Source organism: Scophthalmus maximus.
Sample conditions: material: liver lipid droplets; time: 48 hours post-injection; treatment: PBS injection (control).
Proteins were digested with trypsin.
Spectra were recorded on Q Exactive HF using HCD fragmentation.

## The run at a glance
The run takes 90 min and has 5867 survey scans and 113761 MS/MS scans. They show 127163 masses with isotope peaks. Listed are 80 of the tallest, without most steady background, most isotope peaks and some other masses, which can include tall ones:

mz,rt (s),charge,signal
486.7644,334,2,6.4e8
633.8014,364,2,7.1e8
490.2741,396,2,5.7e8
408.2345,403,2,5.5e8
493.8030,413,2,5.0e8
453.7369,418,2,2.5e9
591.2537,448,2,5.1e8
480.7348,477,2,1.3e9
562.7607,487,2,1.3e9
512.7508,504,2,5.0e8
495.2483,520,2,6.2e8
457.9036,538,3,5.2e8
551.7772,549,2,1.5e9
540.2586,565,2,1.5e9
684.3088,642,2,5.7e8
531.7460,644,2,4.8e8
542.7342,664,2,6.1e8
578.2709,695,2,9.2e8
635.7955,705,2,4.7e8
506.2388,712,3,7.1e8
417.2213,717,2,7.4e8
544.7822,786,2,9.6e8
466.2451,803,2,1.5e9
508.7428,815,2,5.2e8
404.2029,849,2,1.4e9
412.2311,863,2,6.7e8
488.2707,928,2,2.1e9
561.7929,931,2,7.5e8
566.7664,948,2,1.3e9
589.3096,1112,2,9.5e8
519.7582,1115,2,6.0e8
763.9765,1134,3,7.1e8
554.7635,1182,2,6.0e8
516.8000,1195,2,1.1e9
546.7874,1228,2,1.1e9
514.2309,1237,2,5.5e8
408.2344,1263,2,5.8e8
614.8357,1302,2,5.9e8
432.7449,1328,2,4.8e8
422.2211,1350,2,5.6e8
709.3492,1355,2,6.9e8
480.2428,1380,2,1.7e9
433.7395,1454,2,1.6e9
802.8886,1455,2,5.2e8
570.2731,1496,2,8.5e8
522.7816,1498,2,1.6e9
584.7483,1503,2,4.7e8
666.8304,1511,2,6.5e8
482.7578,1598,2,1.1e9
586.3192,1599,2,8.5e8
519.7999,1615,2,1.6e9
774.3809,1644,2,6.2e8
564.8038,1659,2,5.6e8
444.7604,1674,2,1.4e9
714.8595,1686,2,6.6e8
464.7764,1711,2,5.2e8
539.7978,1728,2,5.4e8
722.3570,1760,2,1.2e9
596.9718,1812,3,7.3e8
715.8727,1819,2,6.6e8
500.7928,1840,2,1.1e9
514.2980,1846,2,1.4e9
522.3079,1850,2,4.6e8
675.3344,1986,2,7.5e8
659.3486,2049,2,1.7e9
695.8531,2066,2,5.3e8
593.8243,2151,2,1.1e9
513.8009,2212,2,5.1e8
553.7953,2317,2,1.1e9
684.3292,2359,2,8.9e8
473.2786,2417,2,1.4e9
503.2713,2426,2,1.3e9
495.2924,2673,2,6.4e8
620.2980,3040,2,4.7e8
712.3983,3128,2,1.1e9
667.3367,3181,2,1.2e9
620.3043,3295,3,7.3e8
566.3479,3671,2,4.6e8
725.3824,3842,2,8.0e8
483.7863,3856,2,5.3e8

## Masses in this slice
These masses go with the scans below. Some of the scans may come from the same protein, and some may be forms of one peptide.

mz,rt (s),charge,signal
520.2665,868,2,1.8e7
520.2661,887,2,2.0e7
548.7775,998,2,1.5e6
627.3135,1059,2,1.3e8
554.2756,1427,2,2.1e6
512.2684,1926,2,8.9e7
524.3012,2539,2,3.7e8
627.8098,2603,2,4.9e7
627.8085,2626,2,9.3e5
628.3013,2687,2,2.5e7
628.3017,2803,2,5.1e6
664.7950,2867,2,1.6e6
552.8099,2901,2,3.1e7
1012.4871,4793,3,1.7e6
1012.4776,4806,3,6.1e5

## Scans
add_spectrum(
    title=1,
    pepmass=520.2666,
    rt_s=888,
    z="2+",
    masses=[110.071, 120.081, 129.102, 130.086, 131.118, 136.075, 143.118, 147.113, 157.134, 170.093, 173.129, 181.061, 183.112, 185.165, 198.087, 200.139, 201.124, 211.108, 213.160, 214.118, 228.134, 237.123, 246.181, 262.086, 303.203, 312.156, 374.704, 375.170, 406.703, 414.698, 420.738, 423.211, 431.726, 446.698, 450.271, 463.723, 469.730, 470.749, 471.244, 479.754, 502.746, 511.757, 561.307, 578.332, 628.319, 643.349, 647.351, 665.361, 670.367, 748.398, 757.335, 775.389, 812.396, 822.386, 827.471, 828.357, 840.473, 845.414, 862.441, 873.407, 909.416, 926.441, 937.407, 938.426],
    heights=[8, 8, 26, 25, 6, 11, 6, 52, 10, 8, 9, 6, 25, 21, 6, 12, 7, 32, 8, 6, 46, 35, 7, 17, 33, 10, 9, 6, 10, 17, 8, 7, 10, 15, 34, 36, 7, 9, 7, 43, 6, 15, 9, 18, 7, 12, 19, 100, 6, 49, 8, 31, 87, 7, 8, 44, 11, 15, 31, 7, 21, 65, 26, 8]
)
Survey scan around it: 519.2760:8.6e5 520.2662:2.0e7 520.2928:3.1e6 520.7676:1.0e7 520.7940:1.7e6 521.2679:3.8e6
Candidates, best first: {"LNM(ox)SQFGVK": "99%"}
Protein: Dehydrogenase/reductase 9 (DHRS9, A0A2U9AVC4)
Assigned peaks: [(665.361, "y6"), (812.396, "y7"), (926.441, "y8"), (147.113, "y1"), (748.398, "y7-CH4SO"), (228.134, "b2"), (463.723, "y8++"), (450.271, "y4"), (303.203, "y3"), (211.108, "b2-NH3"), (862.441, "y8-CH4SO"), (129.102, "y1-H2O"), (130.086, "y1-NH3"), (909.416, "y8-NH3"), (647.351, "y6-H2O"), (578.332, "y5"), (262.086, "int. NM(ox)"), (511.757, "p-NH3++"), (200.139, "a2"), (431.726, "y8-CH4SO++"), (406.703, "y7++"), (374.704, "y7-CH4SO++"), (561.307, "y5-NH3"), (120.081, "imm(F)"), (246.181, "y2"), (375.170, "b3")]

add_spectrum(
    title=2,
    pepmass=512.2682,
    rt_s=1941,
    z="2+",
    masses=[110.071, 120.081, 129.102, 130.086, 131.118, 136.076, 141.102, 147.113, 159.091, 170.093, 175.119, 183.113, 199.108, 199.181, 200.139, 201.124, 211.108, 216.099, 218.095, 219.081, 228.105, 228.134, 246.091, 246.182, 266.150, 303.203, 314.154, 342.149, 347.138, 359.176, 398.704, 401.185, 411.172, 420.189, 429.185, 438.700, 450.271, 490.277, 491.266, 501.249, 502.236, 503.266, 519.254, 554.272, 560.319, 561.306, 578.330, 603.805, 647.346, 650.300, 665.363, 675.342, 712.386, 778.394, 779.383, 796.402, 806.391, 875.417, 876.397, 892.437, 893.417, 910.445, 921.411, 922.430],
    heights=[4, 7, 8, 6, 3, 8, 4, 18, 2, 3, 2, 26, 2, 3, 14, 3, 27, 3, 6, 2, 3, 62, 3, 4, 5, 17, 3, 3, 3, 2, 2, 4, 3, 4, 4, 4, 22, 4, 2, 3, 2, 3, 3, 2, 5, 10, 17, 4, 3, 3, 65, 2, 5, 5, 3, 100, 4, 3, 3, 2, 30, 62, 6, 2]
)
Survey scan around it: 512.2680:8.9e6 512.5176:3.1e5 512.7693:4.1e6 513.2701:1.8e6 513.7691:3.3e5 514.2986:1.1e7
Against scan 1, the neutral mass is about 16.00 Da lighter. The peaks in common include scan 1's b2, y1, y2, y3, y4, y5 and y6. Moved by the same mass, divided by the ion's charge: scan 1's b3 to 359.176, y7 to 796.402, y7++ to 398.704, y8 to 910.445.
Candidates, best first: {"LNMSQFGVK": "99%"}
Protein: Dehydrogenase/reductase 9 (DHRS9, A0A2U9AVC4)
Assigned peaks: [(796.402, "y7"), (665.363, "y6"), (910.445, "y8"), (228.134, "b2"), (893.417, "y8-NH3"), (211.108, "b2-NH3"), (450.271, "y4"), (147.113, "y1"), (578.330, "y5"), (303.203, "y3"), (200.139, "a2"), (561.306, "y5-NH3"), (129.102, "y1-H2O"), (120.081, "imm(F)"), (130.086, "y1-NH3"), (218.095, "int. NM-CO"), (778.394, "y7-H2O"), (246.182, "y2"), (429.185, "b4-NH3"), (420.189, "int. SQFG"), (342.149, "b3-NH3"), (647.346, "y6-H2O"), (246.091, "int. NM"), (216.099, "int. SQ"), (779.383, "y7-NH3"), (503.266, "p-H2O++"), (347.138, "int. MSQ"), (398.704, "y7++"), (359.176, "b3"), (892.437, "y8-H2O"), (219.081, "int. MS")]

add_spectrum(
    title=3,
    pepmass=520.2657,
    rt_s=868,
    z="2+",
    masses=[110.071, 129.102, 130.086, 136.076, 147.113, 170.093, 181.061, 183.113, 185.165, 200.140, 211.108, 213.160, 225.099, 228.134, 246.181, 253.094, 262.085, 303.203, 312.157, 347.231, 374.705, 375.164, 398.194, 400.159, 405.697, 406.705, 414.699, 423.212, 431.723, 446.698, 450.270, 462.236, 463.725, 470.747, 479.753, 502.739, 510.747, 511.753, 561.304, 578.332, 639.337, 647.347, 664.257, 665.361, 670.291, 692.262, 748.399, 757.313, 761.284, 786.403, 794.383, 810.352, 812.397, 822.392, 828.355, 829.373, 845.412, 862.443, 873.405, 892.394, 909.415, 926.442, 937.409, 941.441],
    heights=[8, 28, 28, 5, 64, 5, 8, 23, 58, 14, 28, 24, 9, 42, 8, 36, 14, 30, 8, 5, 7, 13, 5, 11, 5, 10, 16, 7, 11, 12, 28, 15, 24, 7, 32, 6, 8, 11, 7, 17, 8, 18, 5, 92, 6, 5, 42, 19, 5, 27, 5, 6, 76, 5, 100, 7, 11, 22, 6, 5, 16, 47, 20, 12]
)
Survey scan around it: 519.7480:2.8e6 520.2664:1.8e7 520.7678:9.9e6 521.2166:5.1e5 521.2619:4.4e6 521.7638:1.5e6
The same precursor as scan 1 and at about the same time. The peaks in common include that scan's y3, y4, y5, y6, y7, y7++, y8 and y8++.
Candidates, best first: {"LNM(ox)SQFGVK": "99%"}
Protein: Dehydrogenase/reductase 9 (DHRS9, A0A2U9AVC4)
Assigned peaks: [(665.361, "y6"), (812.397, "y7"), (147.113, "y1"), (926.442, "y8"), (228.134, "b2"), (748.399, "y7-CH4SO"), (303.203, "y3"), (129.102, "y1-H2O"), (450.270, "y4"), (130.086, "y1-NH3"), (211.108, "b2-NH3"), (463.725, "y8++"), (862.443, "y8-CH4SO"), (647.347, "y6-H2O"), (578.332, "y5"), (909.415, "y8-NH3"), (200.140, "a2"), (262.085, "int. NM(ox)"), (511.753, "p-NH3++"), (431.723, "y8-CH4SO++"), (406.705, "y7++"), (246.181, "y2"), (374.705, "y7-CH4SO++"), (561.304, "y5-NH3"), (794.383, "y7-H2O")]
Probably mixed in: VIASC(cam)FSEK, charge 2, m/z 520.76; its peaks: b2 213.160, y5 670.291, y6 757.313, y7 828.355, y8 941.441

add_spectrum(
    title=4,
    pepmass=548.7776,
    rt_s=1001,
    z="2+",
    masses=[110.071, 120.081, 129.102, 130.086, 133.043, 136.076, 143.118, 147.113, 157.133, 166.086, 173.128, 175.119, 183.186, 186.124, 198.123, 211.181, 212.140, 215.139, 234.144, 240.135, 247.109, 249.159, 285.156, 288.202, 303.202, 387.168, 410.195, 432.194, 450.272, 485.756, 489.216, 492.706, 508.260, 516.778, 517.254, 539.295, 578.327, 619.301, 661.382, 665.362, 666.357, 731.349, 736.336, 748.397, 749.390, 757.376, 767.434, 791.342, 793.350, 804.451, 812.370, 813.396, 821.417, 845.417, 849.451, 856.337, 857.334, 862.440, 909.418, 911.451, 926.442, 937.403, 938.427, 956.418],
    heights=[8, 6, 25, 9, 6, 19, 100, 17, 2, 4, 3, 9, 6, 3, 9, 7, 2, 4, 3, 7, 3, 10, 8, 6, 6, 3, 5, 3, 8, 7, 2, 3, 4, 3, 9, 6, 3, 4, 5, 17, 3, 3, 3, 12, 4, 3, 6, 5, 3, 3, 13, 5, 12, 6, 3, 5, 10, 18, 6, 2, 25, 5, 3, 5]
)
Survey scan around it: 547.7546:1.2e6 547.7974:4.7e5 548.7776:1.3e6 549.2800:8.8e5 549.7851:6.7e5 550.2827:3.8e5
Compared with scan 1, this peptide measures about 57.02 Da heavier. The peaks in common include scan 1's y1, y3, y4, y5, y6 and y8. Shifted by that mass: that scan's b2 to 285.156, b3 to 432.194.
Candidates, best first: {"(cam)-LNM(ox)SQFGVK": "90%"}
Protein: Dehydrogenase/reductase 9 (DHRS9, A0A2U9AVC4)
Assigned peaks: [(143.118, "a1"), (129.102, "y1-H2O"), (926.442, "y8"), (862.440, "y8-CH4SO"), (147.113, "y1"), (665.362, "y6"), (748.397, "y7-CH4SO"), (130.086, "y1-NH3"), (285.156, "b2"), (450.272, "y4"), (120.081, "imm(F)"), (909.418, "y8-NH3"), (303.202, "y3"), (578.327, "y5"), (432.194, "b3"), (516.778, "p-CH4SO++")]

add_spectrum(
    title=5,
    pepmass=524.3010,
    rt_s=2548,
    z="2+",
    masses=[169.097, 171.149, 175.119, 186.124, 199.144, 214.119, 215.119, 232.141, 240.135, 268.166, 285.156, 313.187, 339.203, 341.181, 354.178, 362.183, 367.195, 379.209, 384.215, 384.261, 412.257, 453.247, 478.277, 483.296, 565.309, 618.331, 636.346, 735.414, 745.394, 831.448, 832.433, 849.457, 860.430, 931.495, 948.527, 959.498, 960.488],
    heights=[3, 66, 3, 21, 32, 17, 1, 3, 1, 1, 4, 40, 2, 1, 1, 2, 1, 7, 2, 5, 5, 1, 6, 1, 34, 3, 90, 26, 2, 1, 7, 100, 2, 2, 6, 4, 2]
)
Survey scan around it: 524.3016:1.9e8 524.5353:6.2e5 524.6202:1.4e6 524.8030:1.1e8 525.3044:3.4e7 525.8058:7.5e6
Candidates, best first: {"VVNVASVFGR": "99%"}
Protein: Dehydrogenase/reductase 9 (DHRS9, A0A2U9AVC4)
Assigned peaks: [(849.457, "y8"), (636.346, "y6"), (171.149, "a2"), (313.187, "b3"), (565.309, "y5"), (199.144, "b2"), (735.414, "y7"), (186.124, "int. VN-CO"), (214.119, "int. VN"), (832.433, "y8-NH3"), (379.209, "y3"), (478.277, "y4"), (948.527, "y9"), (384.261, "a4"), (412.257, "b4"), (285.156, "int. NVA"), (175.119, "y1"), (232.141, "y2"), (618.331, "y6-H2O"), (362.183, "y3-NH3"), (931.495, "y9-NH3"), (831.448, "y8-H2O"), (483.296, "b5")]

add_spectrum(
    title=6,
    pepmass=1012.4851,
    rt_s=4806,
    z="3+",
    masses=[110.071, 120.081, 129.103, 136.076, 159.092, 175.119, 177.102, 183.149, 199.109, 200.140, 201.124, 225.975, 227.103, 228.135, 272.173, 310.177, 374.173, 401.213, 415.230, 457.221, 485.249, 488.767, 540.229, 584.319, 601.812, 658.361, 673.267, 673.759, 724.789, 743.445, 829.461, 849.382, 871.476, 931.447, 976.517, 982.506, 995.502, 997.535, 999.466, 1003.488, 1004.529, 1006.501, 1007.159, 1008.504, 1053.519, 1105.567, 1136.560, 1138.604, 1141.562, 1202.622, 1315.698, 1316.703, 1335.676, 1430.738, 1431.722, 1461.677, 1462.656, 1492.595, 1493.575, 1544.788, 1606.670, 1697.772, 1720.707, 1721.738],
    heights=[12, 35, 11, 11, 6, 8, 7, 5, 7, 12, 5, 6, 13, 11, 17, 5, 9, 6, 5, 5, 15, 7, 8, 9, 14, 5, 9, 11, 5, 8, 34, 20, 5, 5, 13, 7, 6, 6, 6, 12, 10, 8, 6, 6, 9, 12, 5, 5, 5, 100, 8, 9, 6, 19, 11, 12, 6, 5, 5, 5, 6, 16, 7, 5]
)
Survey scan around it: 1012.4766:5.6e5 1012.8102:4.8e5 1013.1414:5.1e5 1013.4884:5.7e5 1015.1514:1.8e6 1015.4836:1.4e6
Candidates, best first: {"(cam)-GLWAVVNNAGVSIPSANC(cam)DWLTIDDYK": "35%"}
Protein: Dehydrogenase/reductase 9 (DHRS9, A0A2U9AVC4), if the peptide is right
Assigned peaks: [(849.382, "y14++"), (1697.772, "y14"), (485.249, "b4"), (200.140, "a2"), (228.135, "b2"), (136.076, "imm(Y)"), (129.103, "y1-H2O"), (584.319, "b5"), (1053.519, "y8"), (540.229, "y4"), (1006.501, "p-H2O+++"), (982.506, "b9"), (159.092, "imm(W)"), (1138.604, "b11"), (310.177, "y2")]

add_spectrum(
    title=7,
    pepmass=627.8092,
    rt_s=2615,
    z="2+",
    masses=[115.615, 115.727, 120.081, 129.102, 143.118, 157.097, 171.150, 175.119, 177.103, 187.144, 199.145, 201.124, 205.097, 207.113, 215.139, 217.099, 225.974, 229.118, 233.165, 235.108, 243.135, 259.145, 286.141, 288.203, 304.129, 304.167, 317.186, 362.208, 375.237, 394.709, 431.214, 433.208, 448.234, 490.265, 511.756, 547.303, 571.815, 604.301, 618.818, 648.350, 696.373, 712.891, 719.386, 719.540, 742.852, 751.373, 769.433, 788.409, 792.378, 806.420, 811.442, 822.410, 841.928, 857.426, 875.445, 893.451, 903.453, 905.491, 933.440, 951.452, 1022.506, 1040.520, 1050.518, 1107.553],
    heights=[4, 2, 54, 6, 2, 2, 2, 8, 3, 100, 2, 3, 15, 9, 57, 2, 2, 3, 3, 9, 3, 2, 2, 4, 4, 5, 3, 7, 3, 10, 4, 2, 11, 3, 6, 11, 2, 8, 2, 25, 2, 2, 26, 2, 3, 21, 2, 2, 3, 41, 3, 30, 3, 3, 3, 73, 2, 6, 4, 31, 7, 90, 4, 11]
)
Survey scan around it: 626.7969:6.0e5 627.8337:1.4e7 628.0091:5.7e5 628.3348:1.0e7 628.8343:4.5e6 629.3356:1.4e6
Candidates, best first: {"FGVEAFNDSLR": "99%"}
Protein: Dehydrogenase/reductase 9 (DHRS9, A0A2U9AVC4)
Assigned peaks: [(120.081, "imm(F)"), (951.452, "y8"), (822.410, "y7"), (751.373, "y6"), (205.097, "b2"), (1107.553, "y10"), (604.301, "y5"), (175.119, "y1"), (304.167, "b3"), (1050.518, "y9"), (933.440, "y8-H2O"), (288.203, "y2"), (490.265, "y4"), (177.103, "a2"), (375.237, "y3"), (286.141, "int. GVE"), (433.208, "b4")]
Probably mixed in: TLFSSATVC(cam)LR, charge 2, m/z 627.83; its peaks: b2 215.139, b3 362.208, y3 448.234, y4 547.303, y5 648.350, y6 719.386, y7 806.420, y8 893.451, y9 1040.520

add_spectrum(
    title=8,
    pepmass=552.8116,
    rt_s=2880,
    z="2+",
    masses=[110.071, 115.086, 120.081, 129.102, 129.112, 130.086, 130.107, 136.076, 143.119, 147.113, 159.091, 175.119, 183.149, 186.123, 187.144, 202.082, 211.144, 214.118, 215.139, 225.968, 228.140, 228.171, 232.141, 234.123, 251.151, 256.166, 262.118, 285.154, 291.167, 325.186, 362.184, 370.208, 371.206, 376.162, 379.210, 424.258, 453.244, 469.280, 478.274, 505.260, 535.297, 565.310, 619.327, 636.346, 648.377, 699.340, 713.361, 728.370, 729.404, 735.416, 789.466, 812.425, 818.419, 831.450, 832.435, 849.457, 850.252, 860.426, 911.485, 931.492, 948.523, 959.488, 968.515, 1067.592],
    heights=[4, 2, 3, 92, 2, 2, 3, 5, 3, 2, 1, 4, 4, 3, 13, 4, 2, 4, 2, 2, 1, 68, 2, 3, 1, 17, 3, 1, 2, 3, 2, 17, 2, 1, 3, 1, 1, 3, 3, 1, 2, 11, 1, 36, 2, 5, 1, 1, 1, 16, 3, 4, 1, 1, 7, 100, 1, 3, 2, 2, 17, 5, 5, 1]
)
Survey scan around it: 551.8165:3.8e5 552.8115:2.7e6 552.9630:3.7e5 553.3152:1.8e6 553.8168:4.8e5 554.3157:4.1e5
Relative to scan 5, the neutral mass is about 57.02 Da heavier. Shared peaks include scan 5's y2, y3, y4, y5, y6, y7, y8 and y9. Moved by the same mass: that scan's b2 to 256.166, b3 to 370.208, b4 to 469.280.
Candidates, best first: {"(cam)-VVNVASVFGR": "85%"}
Protein: Dehydrogenase/reductase 9 (DHRS9, A0A2U9AVC4)
Assigned peaks: [(849.457, "y8"), (129.102, "a1"), (228.171, "a2"), (636.346, "y6"), (370.208, "b3"), (948.523, "y9"), (256.166, "b2"), (735.416, "y7"), (565.310, "y5"), (832.435, "y8-NH3"), (175.119, "y1"), (214.118, "int. VN"), (469.280, "b4"), (130.107, "a1 M+1"), (120.081, "imm(F)"), (186.123, "int. VN-CO"), (379.210, "y3"), (478.274, "y4"), (362.184, "y3-NH3"), (232.141, "y2"), (931.492, "y9-NH3"), (129.112, "imm(R)"), (831.450, "y8-H2O"), (285.154, "int. NVA")]

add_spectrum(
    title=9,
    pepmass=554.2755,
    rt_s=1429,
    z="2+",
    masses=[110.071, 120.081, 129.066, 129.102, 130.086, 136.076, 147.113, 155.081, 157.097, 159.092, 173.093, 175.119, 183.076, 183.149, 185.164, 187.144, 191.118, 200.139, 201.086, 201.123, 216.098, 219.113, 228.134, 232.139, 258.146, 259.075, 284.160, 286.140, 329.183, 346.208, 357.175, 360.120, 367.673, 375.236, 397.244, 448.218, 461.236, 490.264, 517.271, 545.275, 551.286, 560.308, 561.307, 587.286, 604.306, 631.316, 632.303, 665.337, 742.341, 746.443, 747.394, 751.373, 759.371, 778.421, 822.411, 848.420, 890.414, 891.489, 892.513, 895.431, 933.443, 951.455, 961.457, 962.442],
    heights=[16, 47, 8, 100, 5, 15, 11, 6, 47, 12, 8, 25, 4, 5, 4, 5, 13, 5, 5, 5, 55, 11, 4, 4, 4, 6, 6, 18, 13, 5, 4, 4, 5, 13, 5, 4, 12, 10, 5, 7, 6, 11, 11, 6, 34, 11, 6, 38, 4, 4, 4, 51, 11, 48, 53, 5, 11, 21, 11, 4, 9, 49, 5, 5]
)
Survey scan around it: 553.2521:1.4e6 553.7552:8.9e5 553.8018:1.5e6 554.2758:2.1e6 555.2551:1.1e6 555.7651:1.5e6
Compared with scan 7, this peptide measures about 147.07 Da lighter. Shared peaks include scan 7's y1, y3, y4, y5, y6, y7 and y8. Shifted by that mass: scan 7's b3 to 157.097 (b2 here), b4 to 286.140 (b3 here).
Candidates, best first: {"GVEAFNDSLR": "99%"}
Protein: Dehydrogenase/reductase 9 (DHRS9, A0A2U9AVC4)
Assigned peaks: [(129.102, "a2"), (822.411, "y7"), (751.373, "y6"), (951.455, "y8"), (157.097, "b2"), (120.081, "imm(F)"), (604.306, "y5"), (175.119, "y1"), (286.140, "b3"), (191.118, "int. AF-CO"), (375.236, "y3"), (329.183, "a4"), (219.113, "int. AF"), (490.264, "y4"), (173.093, "int. EA-CO"), (545.275, "p-H2O++"), (201.123, "int. SL"), (201.086, "int. EA"), (367.673, "y6-NH3++"), (357.175, "b4"), (183.076, "int. EA-H2O"), (258.146, "a3")]

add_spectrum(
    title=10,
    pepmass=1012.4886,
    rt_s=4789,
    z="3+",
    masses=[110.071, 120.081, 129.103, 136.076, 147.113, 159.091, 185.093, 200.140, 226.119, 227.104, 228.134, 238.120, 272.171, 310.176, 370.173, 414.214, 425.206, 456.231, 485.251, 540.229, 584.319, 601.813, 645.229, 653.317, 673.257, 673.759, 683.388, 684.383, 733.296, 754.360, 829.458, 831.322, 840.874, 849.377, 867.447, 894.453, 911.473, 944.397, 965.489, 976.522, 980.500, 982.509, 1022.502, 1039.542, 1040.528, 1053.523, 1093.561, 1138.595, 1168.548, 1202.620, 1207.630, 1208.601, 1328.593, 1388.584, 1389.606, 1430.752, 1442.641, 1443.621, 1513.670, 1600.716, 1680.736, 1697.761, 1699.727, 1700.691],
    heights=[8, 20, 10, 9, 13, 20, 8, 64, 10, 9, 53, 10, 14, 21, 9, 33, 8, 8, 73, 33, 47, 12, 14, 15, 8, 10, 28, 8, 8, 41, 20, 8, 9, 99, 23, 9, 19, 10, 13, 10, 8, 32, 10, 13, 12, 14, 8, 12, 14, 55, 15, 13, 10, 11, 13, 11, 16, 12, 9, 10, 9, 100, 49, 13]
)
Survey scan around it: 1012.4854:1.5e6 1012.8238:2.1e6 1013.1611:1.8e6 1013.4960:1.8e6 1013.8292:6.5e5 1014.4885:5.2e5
Candidates, best first: {"(cam)-GLWAVVNNAGVSIPSANC(cam)DWLTIDDYK": "70%"}
Protein: Dehydrogenase/reductase 9 (DHRS9, A0A2U9AVC4), if the peptide is right
Assigned peaks: [(1697.761, "y14"), (849.377, "y14++"), (485.251, "b4"), (200.140, "a2"), (228.134, "b2"), (584.319, "b5"), (754.360, "y6"), (414.214, "b3"), (540.229, "y4"), (982.509, "b9"), (683.388, "b6"), (867.447, "y7"), (310.176, "y2"), (159.091, "imm(W)"), (911.473, "b8"), (1442.641, "y11"), (1207.630, "b12-H2O"), (653.317, "y5"), (645.229, "int. PSANC(cam)D"), (1053.523, "y8"), (1168.548, "y9"), (147.113, "y1"), (1039.542, "b10"), (1208.601, "b12-NH3"), (965.489, "b9-NH3"), (1138.595, "b11"), (1600.716, "y13"), (1022.502, "b10-NH3"), (129.103, "y1-H2O"), (1328.593, "y10"), (1680.736, "y14-NH3"), (840.874, "y14-NH3++"), (370.173, "int. PSAN"), (894.453, "b8-NH3"), (1513.670, "y12"), (136.076, "imm(Y)"), (185.093, "int. PS"), (425.206, "y3")]

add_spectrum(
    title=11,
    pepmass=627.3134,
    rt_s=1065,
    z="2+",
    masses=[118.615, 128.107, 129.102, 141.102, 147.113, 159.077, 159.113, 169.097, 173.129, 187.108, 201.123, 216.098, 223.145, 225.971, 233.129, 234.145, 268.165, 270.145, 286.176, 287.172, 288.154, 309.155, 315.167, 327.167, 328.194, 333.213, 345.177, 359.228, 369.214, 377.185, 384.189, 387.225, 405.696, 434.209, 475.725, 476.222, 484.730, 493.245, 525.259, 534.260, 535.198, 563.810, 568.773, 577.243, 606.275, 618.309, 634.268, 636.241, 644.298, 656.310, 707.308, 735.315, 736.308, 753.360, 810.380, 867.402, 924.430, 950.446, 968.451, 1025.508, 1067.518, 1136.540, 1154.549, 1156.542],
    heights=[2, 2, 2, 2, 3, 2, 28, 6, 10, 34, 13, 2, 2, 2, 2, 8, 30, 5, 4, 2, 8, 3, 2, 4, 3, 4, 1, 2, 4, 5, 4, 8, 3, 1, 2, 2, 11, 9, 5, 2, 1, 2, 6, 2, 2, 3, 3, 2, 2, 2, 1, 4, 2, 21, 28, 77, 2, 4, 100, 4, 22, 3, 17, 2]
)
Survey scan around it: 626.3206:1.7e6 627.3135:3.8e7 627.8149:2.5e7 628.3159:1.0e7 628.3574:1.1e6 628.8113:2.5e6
Candidates, best first: {"VSVTGGPYC(cam)VSK": "99%"}
Protein: Dehydrogenase/reductase 9 (DHRS9, A0A2U9AVC4)
Assigned peaks: [(968.451, "y9"), (867.402, "y8"), (187.108, "b2"), (268.165, "b3-H2O"), (810.380, "y7"), (159.113, "a2"), (1067.518, "y10"), (753.360, "y6"), (1154.549, "y11"), (201.123, "int. VT"), (484.730, "y9++"), (173.129, "int. VT-CO"), (493.245, "y4"), (288.154, "int. SVT"), (234.145, "y2"), (387.225, "b4"), (568.773, "y11-H2O++"), (169.097, "b2-H2O"), (377.185, "y6++"), (525.259, "y10-H2O++"), (270.145, "int. SVT-H2O"), (369.214, "b4-H2O"), (286.176, "b3"), (950.446, "y9-H2O"), (333.213, "y3"), (405.696, "y7++"), (618.309, "p-H2O++"), (147.113, "y1"), (1136.540, "y11-H2O"), (159.077, "int. TG"), (129.102, "y1-H2O"), (216.098, "int. TGG"), (476.222, "y4-NH3"), (656.310, "y5"), (534.260, "y10++"), (315.167, "int. VTGG"), (359.228, "a4"), (475.725, "y9-H2O++"), (345.177, "int. SVTG"), (434.209, "y8++")]

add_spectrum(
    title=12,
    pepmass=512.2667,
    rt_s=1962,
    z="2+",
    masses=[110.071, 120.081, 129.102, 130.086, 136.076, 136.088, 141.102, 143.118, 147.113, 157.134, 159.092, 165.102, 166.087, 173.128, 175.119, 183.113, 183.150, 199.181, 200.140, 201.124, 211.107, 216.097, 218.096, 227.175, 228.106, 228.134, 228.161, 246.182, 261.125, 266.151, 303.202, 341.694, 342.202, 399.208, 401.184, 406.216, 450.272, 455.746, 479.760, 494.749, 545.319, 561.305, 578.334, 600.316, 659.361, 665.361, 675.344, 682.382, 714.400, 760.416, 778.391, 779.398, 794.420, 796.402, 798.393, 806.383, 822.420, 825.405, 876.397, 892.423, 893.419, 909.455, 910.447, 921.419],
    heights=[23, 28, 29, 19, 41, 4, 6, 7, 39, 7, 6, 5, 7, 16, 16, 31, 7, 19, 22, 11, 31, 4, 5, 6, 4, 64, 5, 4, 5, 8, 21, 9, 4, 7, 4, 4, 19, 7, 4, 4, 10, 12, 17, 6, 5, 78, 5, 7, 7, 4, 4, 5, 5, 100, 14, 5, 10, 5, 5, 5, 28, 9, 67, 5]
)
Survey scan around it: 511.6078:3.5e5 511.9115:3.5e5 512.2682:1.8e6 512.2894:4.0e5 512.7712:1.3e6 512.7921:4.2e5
Same precursor as scan 2 and at about the same time. The peaks in common include scan 2's y1, y2, y3, y4, y5, y6, y7 and y8.
Candidates, best first: {"LNMSQFGVK": "99%"}
Protein: Dehydrogenase/reductase 9 (DHRS9, A0A2U9AVC4)
Assigned peaks: [(796.402, "y7"), (665.361, "y6"), (910.447, "y8"), (228.134, "b2"), (147.113, "y1"), (211.107, "b2-NH3"), (129.102, "y1-H2O"), (120.081, "imm(F)"), (893.419, "y8-NH3"), (200.140, "a2"), (303.202, "y3"), (450.272, "y4"), (130.086, "y1-NH3"), (578.334, "y5"), (561.305, "y5-NH3"), (778.391, "y7-H2O"), (246.182, "y2"), (216.097, "int. SQ")]

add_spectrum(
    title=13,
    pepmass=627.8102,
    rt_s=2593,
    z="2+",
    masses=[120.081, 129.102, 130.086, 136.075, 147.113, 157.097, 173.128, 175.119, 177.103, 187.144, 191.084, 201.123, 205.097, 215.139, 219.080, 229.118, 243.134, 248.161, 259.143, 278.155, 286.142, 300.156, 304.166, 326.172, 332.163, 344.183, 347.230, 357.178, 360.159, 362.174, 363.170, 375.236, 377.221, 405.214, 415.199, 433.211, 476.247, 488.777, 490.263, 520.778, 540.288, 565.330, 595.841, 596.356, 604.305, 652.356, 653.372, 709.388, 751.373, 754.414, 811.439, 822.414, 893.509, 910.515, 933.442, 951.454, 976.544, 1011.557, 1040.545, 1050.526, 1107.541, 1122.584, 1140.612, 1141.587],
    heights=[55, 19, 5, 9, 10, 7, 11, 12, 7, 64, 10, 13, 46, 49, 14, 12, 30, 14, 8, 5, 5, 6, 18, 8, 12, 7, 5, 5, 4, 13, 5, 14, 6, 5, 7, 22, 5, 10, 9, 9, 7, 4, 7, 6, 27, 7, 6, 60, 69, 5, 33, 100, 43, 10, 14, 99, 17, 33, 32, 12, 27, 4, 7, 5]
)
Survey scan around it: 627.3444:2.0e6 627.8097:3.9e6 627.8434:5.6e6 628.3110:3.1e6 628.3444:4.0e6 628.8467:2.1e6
The same precursor as scan 7 and at about the same time. Recurring here: that scan's y3, y4, y5, y6, y7, y8, y9 and y10.
Candidates, best first: {"FGVEAFNDSLR": "99%"}
Protein: Dehydrogenase/reductase 9 (DHRS9, A0A2U9AVC4)
Assigned peaks: [(822.414, "y7"), (951.454, "y8"), (751.373, "y6"), (120.081, "imm(F)"), (205.097, "b2"), (1107.541, "y10"), (604.305, "y5"), (433.211, "b4"), (129.102, "int. GV-CO"), (304.166, "b3"), (933.442, "y8-H2O"), (375.236, "y3"), (201.123, "int. SL"), (229.118, "int. VE"), (1050.526, "y9"), (175.119, "y1"), (173.128, "int. SL-CO"), (490.263, "y4"), (177.103, "a2"), (415.199, "b4-H2O"), (157.097, "int. GV"), (300.156, "int. VEA"), (405.214, "a4"), (286.142, "int. GVE"), (357.178, "int. GVEA")]
Probably mixed in: IETVGTLYVMK, charge 2, m/z 627.34; its peaks: y1 147.113, b2 243.134, y2 278.155, b3 344.183, y3 377.221, y4 540.288, y5 653.372, y6 754.414, y7 811.439, y8 910.515, y9 1011.557

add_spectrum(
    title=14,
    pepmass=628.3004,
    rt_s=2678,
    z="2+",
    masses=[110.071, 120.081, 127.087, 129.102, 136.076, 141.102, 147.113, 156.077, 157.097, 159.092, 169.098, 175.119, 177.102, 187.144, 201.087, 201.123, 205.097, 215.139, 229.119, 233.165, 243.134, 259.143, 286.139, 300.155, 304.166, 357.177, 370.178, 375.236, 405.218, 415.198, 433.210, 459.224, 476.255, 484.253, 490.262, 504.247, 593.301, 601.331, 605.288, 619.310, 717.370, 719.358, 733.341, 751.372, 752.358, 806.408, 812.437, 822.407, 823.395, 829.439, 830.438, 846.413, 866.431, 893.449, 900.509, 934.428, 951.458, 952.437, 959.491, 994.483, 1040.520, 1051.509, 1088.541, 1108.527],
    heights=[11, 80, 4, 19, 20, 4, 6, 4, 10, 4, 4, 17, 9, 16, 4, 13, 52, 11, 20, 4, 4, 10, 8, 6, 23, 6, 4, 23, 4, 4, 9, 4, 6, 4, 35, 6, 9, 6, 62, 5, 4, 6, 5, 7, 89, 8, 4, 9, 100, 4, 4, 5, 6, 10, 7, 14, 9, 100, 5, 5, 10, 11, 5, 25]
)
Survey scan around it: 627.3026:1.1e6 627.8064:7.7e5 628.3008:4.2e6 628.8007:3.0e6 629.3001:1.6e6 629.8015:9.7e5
Relative to scan 13, this peptide measures about 0.98 Da heavier. The peaks in common include scan 13's b2, b3, b4, y1, y3 and y4. Moved by the same mass: scan 13's y5 to 605.288, y6 to 752.358, y7 to 823.395, y8 to 952.437, y9 to 1051.509.
Candidates, best first: {"FGVEAFN(deam)DSLR": "99%"}
Protein: Dehydrogenase/reductase 9 (DHRS9, A0A2U9AVC4)
Assigned peaks: [(952.437, "y8"), (823.395, "y7"), (752.358, "y6"), (120.081, "imm(F)"), (605.288, "y5"), (205.097, "b2"), (490.262, "y4"), (1108.527, "y10"), (375.236, "y3"), (304.166, "b3"), (229.119, "int. VE"), (129.102, "int. GV-CO"), (175.119, "y1"), (934.428, "y8-H2O"), (201.123, "int. SL"), (1051.509, "y9"), (157.097, "int. GV"), (433.210, "b4"), (177.102, "a2"), (286.139, "int. GVE"), (504.247, "b5"), (357.177, "int. GVEA"), (300.155, "int. VEA"), (201.087, "int. EA"), (415.198, "b4-H2O")]

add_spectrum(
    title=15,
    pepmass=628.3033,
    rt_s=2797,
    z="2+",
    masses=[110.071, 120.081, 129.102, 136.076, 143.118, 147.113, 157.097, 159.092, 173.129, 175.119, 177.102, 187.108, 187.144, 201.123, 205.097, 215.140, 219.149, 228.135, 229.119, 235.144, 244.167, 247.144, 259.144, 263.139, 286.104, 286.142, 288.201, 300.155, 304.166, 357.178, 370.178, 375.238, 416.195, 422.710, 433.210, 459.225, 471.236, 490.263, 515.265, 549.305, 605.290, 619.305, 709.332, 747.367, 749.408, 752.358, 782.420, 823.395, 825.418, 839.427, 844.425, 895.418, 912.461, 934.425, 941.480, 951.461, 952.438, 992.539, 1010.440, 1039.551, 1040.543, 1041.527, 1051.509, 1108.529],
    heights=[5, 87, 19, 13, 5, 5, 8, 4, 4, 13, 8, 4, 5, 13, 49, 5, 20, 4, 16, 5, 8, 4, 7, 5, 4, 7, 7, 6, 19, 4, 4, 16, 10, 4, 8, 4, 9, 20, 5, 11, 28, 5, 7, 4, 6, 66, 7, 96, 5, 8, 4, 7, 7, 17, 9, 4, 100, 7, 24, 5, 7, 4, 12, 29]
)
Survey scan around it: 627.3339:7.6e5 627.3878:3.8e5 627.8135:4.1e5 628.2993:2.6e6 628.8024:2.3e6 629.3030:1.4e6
Same precursor as scan 14, but 2 min later. Recurring here: scan 14's y3, y4, y5, y6, y7, y8, y9 and y10.
Candidates, best first: {"FGVEAFN(deam)DSLR": "99%"}
Protein: Dehydrogenase/reductase 9 (DHRS9, A0A2U9AVC4)
Assigned peaks: [(952.438, "y8"), (823.395, "y7"), (120.081, "imm(F)"), (752.358, "y6"), (205.097, "b2"), (1108.529, "y10"), (605.290, "y5"), (490.263, "y4"), (129.102, "int. GV-CO"), (304.166, "b3"), (934.425, "y8-H2O"), (229.119, "int. VE"), (375.238, "y3"), (175.119, "y1"), (201.123, "int. SL"), (1051.509, "y9"), (433.210, "b4"), (177.102, "a2"), (157.097, "int. GV"), (286.142, "int. GVE"), (288.201, "y2"), (300.155, "int. VEA"), (357.178, "int. GVEA"), (173.129, "int. SL-CO")]

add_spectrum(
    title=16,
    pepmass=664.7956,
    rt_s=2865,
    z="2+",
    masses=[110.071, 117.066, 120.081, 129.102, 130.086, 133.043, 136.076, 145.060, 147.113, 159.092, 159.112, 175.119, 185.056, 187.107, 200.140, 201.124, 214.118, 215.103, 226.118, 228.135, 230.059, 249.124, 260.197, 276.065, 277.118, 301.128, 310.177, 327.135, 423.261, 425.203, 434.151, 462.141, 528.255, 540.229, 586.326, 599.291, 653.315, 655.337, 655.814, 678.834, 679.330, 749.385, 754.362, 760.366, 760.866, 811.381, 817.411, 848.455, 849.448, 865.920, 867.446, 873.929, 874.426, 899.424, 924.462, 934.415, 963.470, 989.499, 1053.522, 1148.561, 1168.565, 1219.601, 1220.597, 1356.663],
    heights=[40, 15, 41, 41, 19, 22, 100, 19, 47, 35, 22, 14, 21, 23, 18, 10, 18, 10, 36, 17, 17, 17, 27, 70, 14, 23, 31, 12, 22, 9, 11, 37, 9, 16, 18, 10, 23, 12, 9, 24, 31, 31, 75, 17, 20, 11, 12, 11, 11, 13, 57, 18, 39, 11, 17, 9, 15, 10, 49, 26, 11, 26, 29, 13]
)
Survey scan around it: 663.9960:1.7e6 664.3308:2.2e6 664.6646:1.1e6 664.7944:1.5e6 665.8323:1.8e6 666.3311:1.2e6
Candidates, best first: {"C(cam)DWLTIDDYK": "99%"}
Protein: Dehydrogenase/reductase 9 (DHRS9, A0A2U9AVC4)
Assigned peaks: [(136.076, "imm(Y)"), (754.362, "y6"), (276.065, "b2"), (867.446, "y7"), (1053.522, "y8"), (147.113, "y1"), (129.102, "y1-H2O"), (462.141, "b3"), (159.092, "imm(W)"), (310.177, "y2"), (653.315, "y5"), (133.043, "a1"), (130.086, "y1-NH3"), (540.229, "y4"), (434.151, "a3"), (425.203, "y3")]

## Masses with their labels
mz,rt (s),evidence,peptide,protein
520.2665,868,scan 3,LNM(ox)SQFGVK,DHRS9
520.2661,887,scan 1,LNM(ox)SQFGVK,DHRS9
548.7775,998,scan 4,(cam)-LNM(ox)SQFGVK,DHRS9
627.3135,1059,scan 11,VSVTGGPYC(cam)VSK,DHRS9
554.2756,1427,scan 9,GVEAFNDSLR,DHRS9
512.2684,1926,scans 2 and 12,LNMSQFGVK,DHRS9
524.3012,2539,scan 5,VVNVASVFGR,DHRS9
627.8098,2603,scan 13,FGVEAFNDSLR,DHRS9
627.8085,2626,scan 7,FGVEAFNDSLR,DHRS9
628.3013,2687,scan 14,FGVEAFN(deam)DSLR,DHRS9
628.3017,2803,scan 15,FGVEAFN(deam)DSLR,DHRS9
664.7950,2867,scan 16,C(cam)DWLTIDDYK,DHRS9
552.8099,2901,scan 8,(cam)-VVNVASVFGR,DHRS9
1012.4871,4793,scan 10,(cam)-GLWAVVNNAGVSIPSANC(cam)DWLTIDDYK (uncertain),"DHRS9, if the peptide is right"
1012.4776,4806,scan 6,(cam)-GLWAVVNNAGVSIPSANC(cam)DWLTIDDYK (only a guess),"DHRS9, if the peptide is right"

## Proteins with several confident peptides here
- Scans 1, 2, 3, 4, 5, 7, 8, 9, 11, 12, 13, 14, 15 and 16: 6 peptides of Dehydrogenase/reductase 9 (DHRS9, A0A2U9AVC4). These scans cover residues 122-131 and 159-200 of its 318 residues. Scans 6 and 10 may belong here too.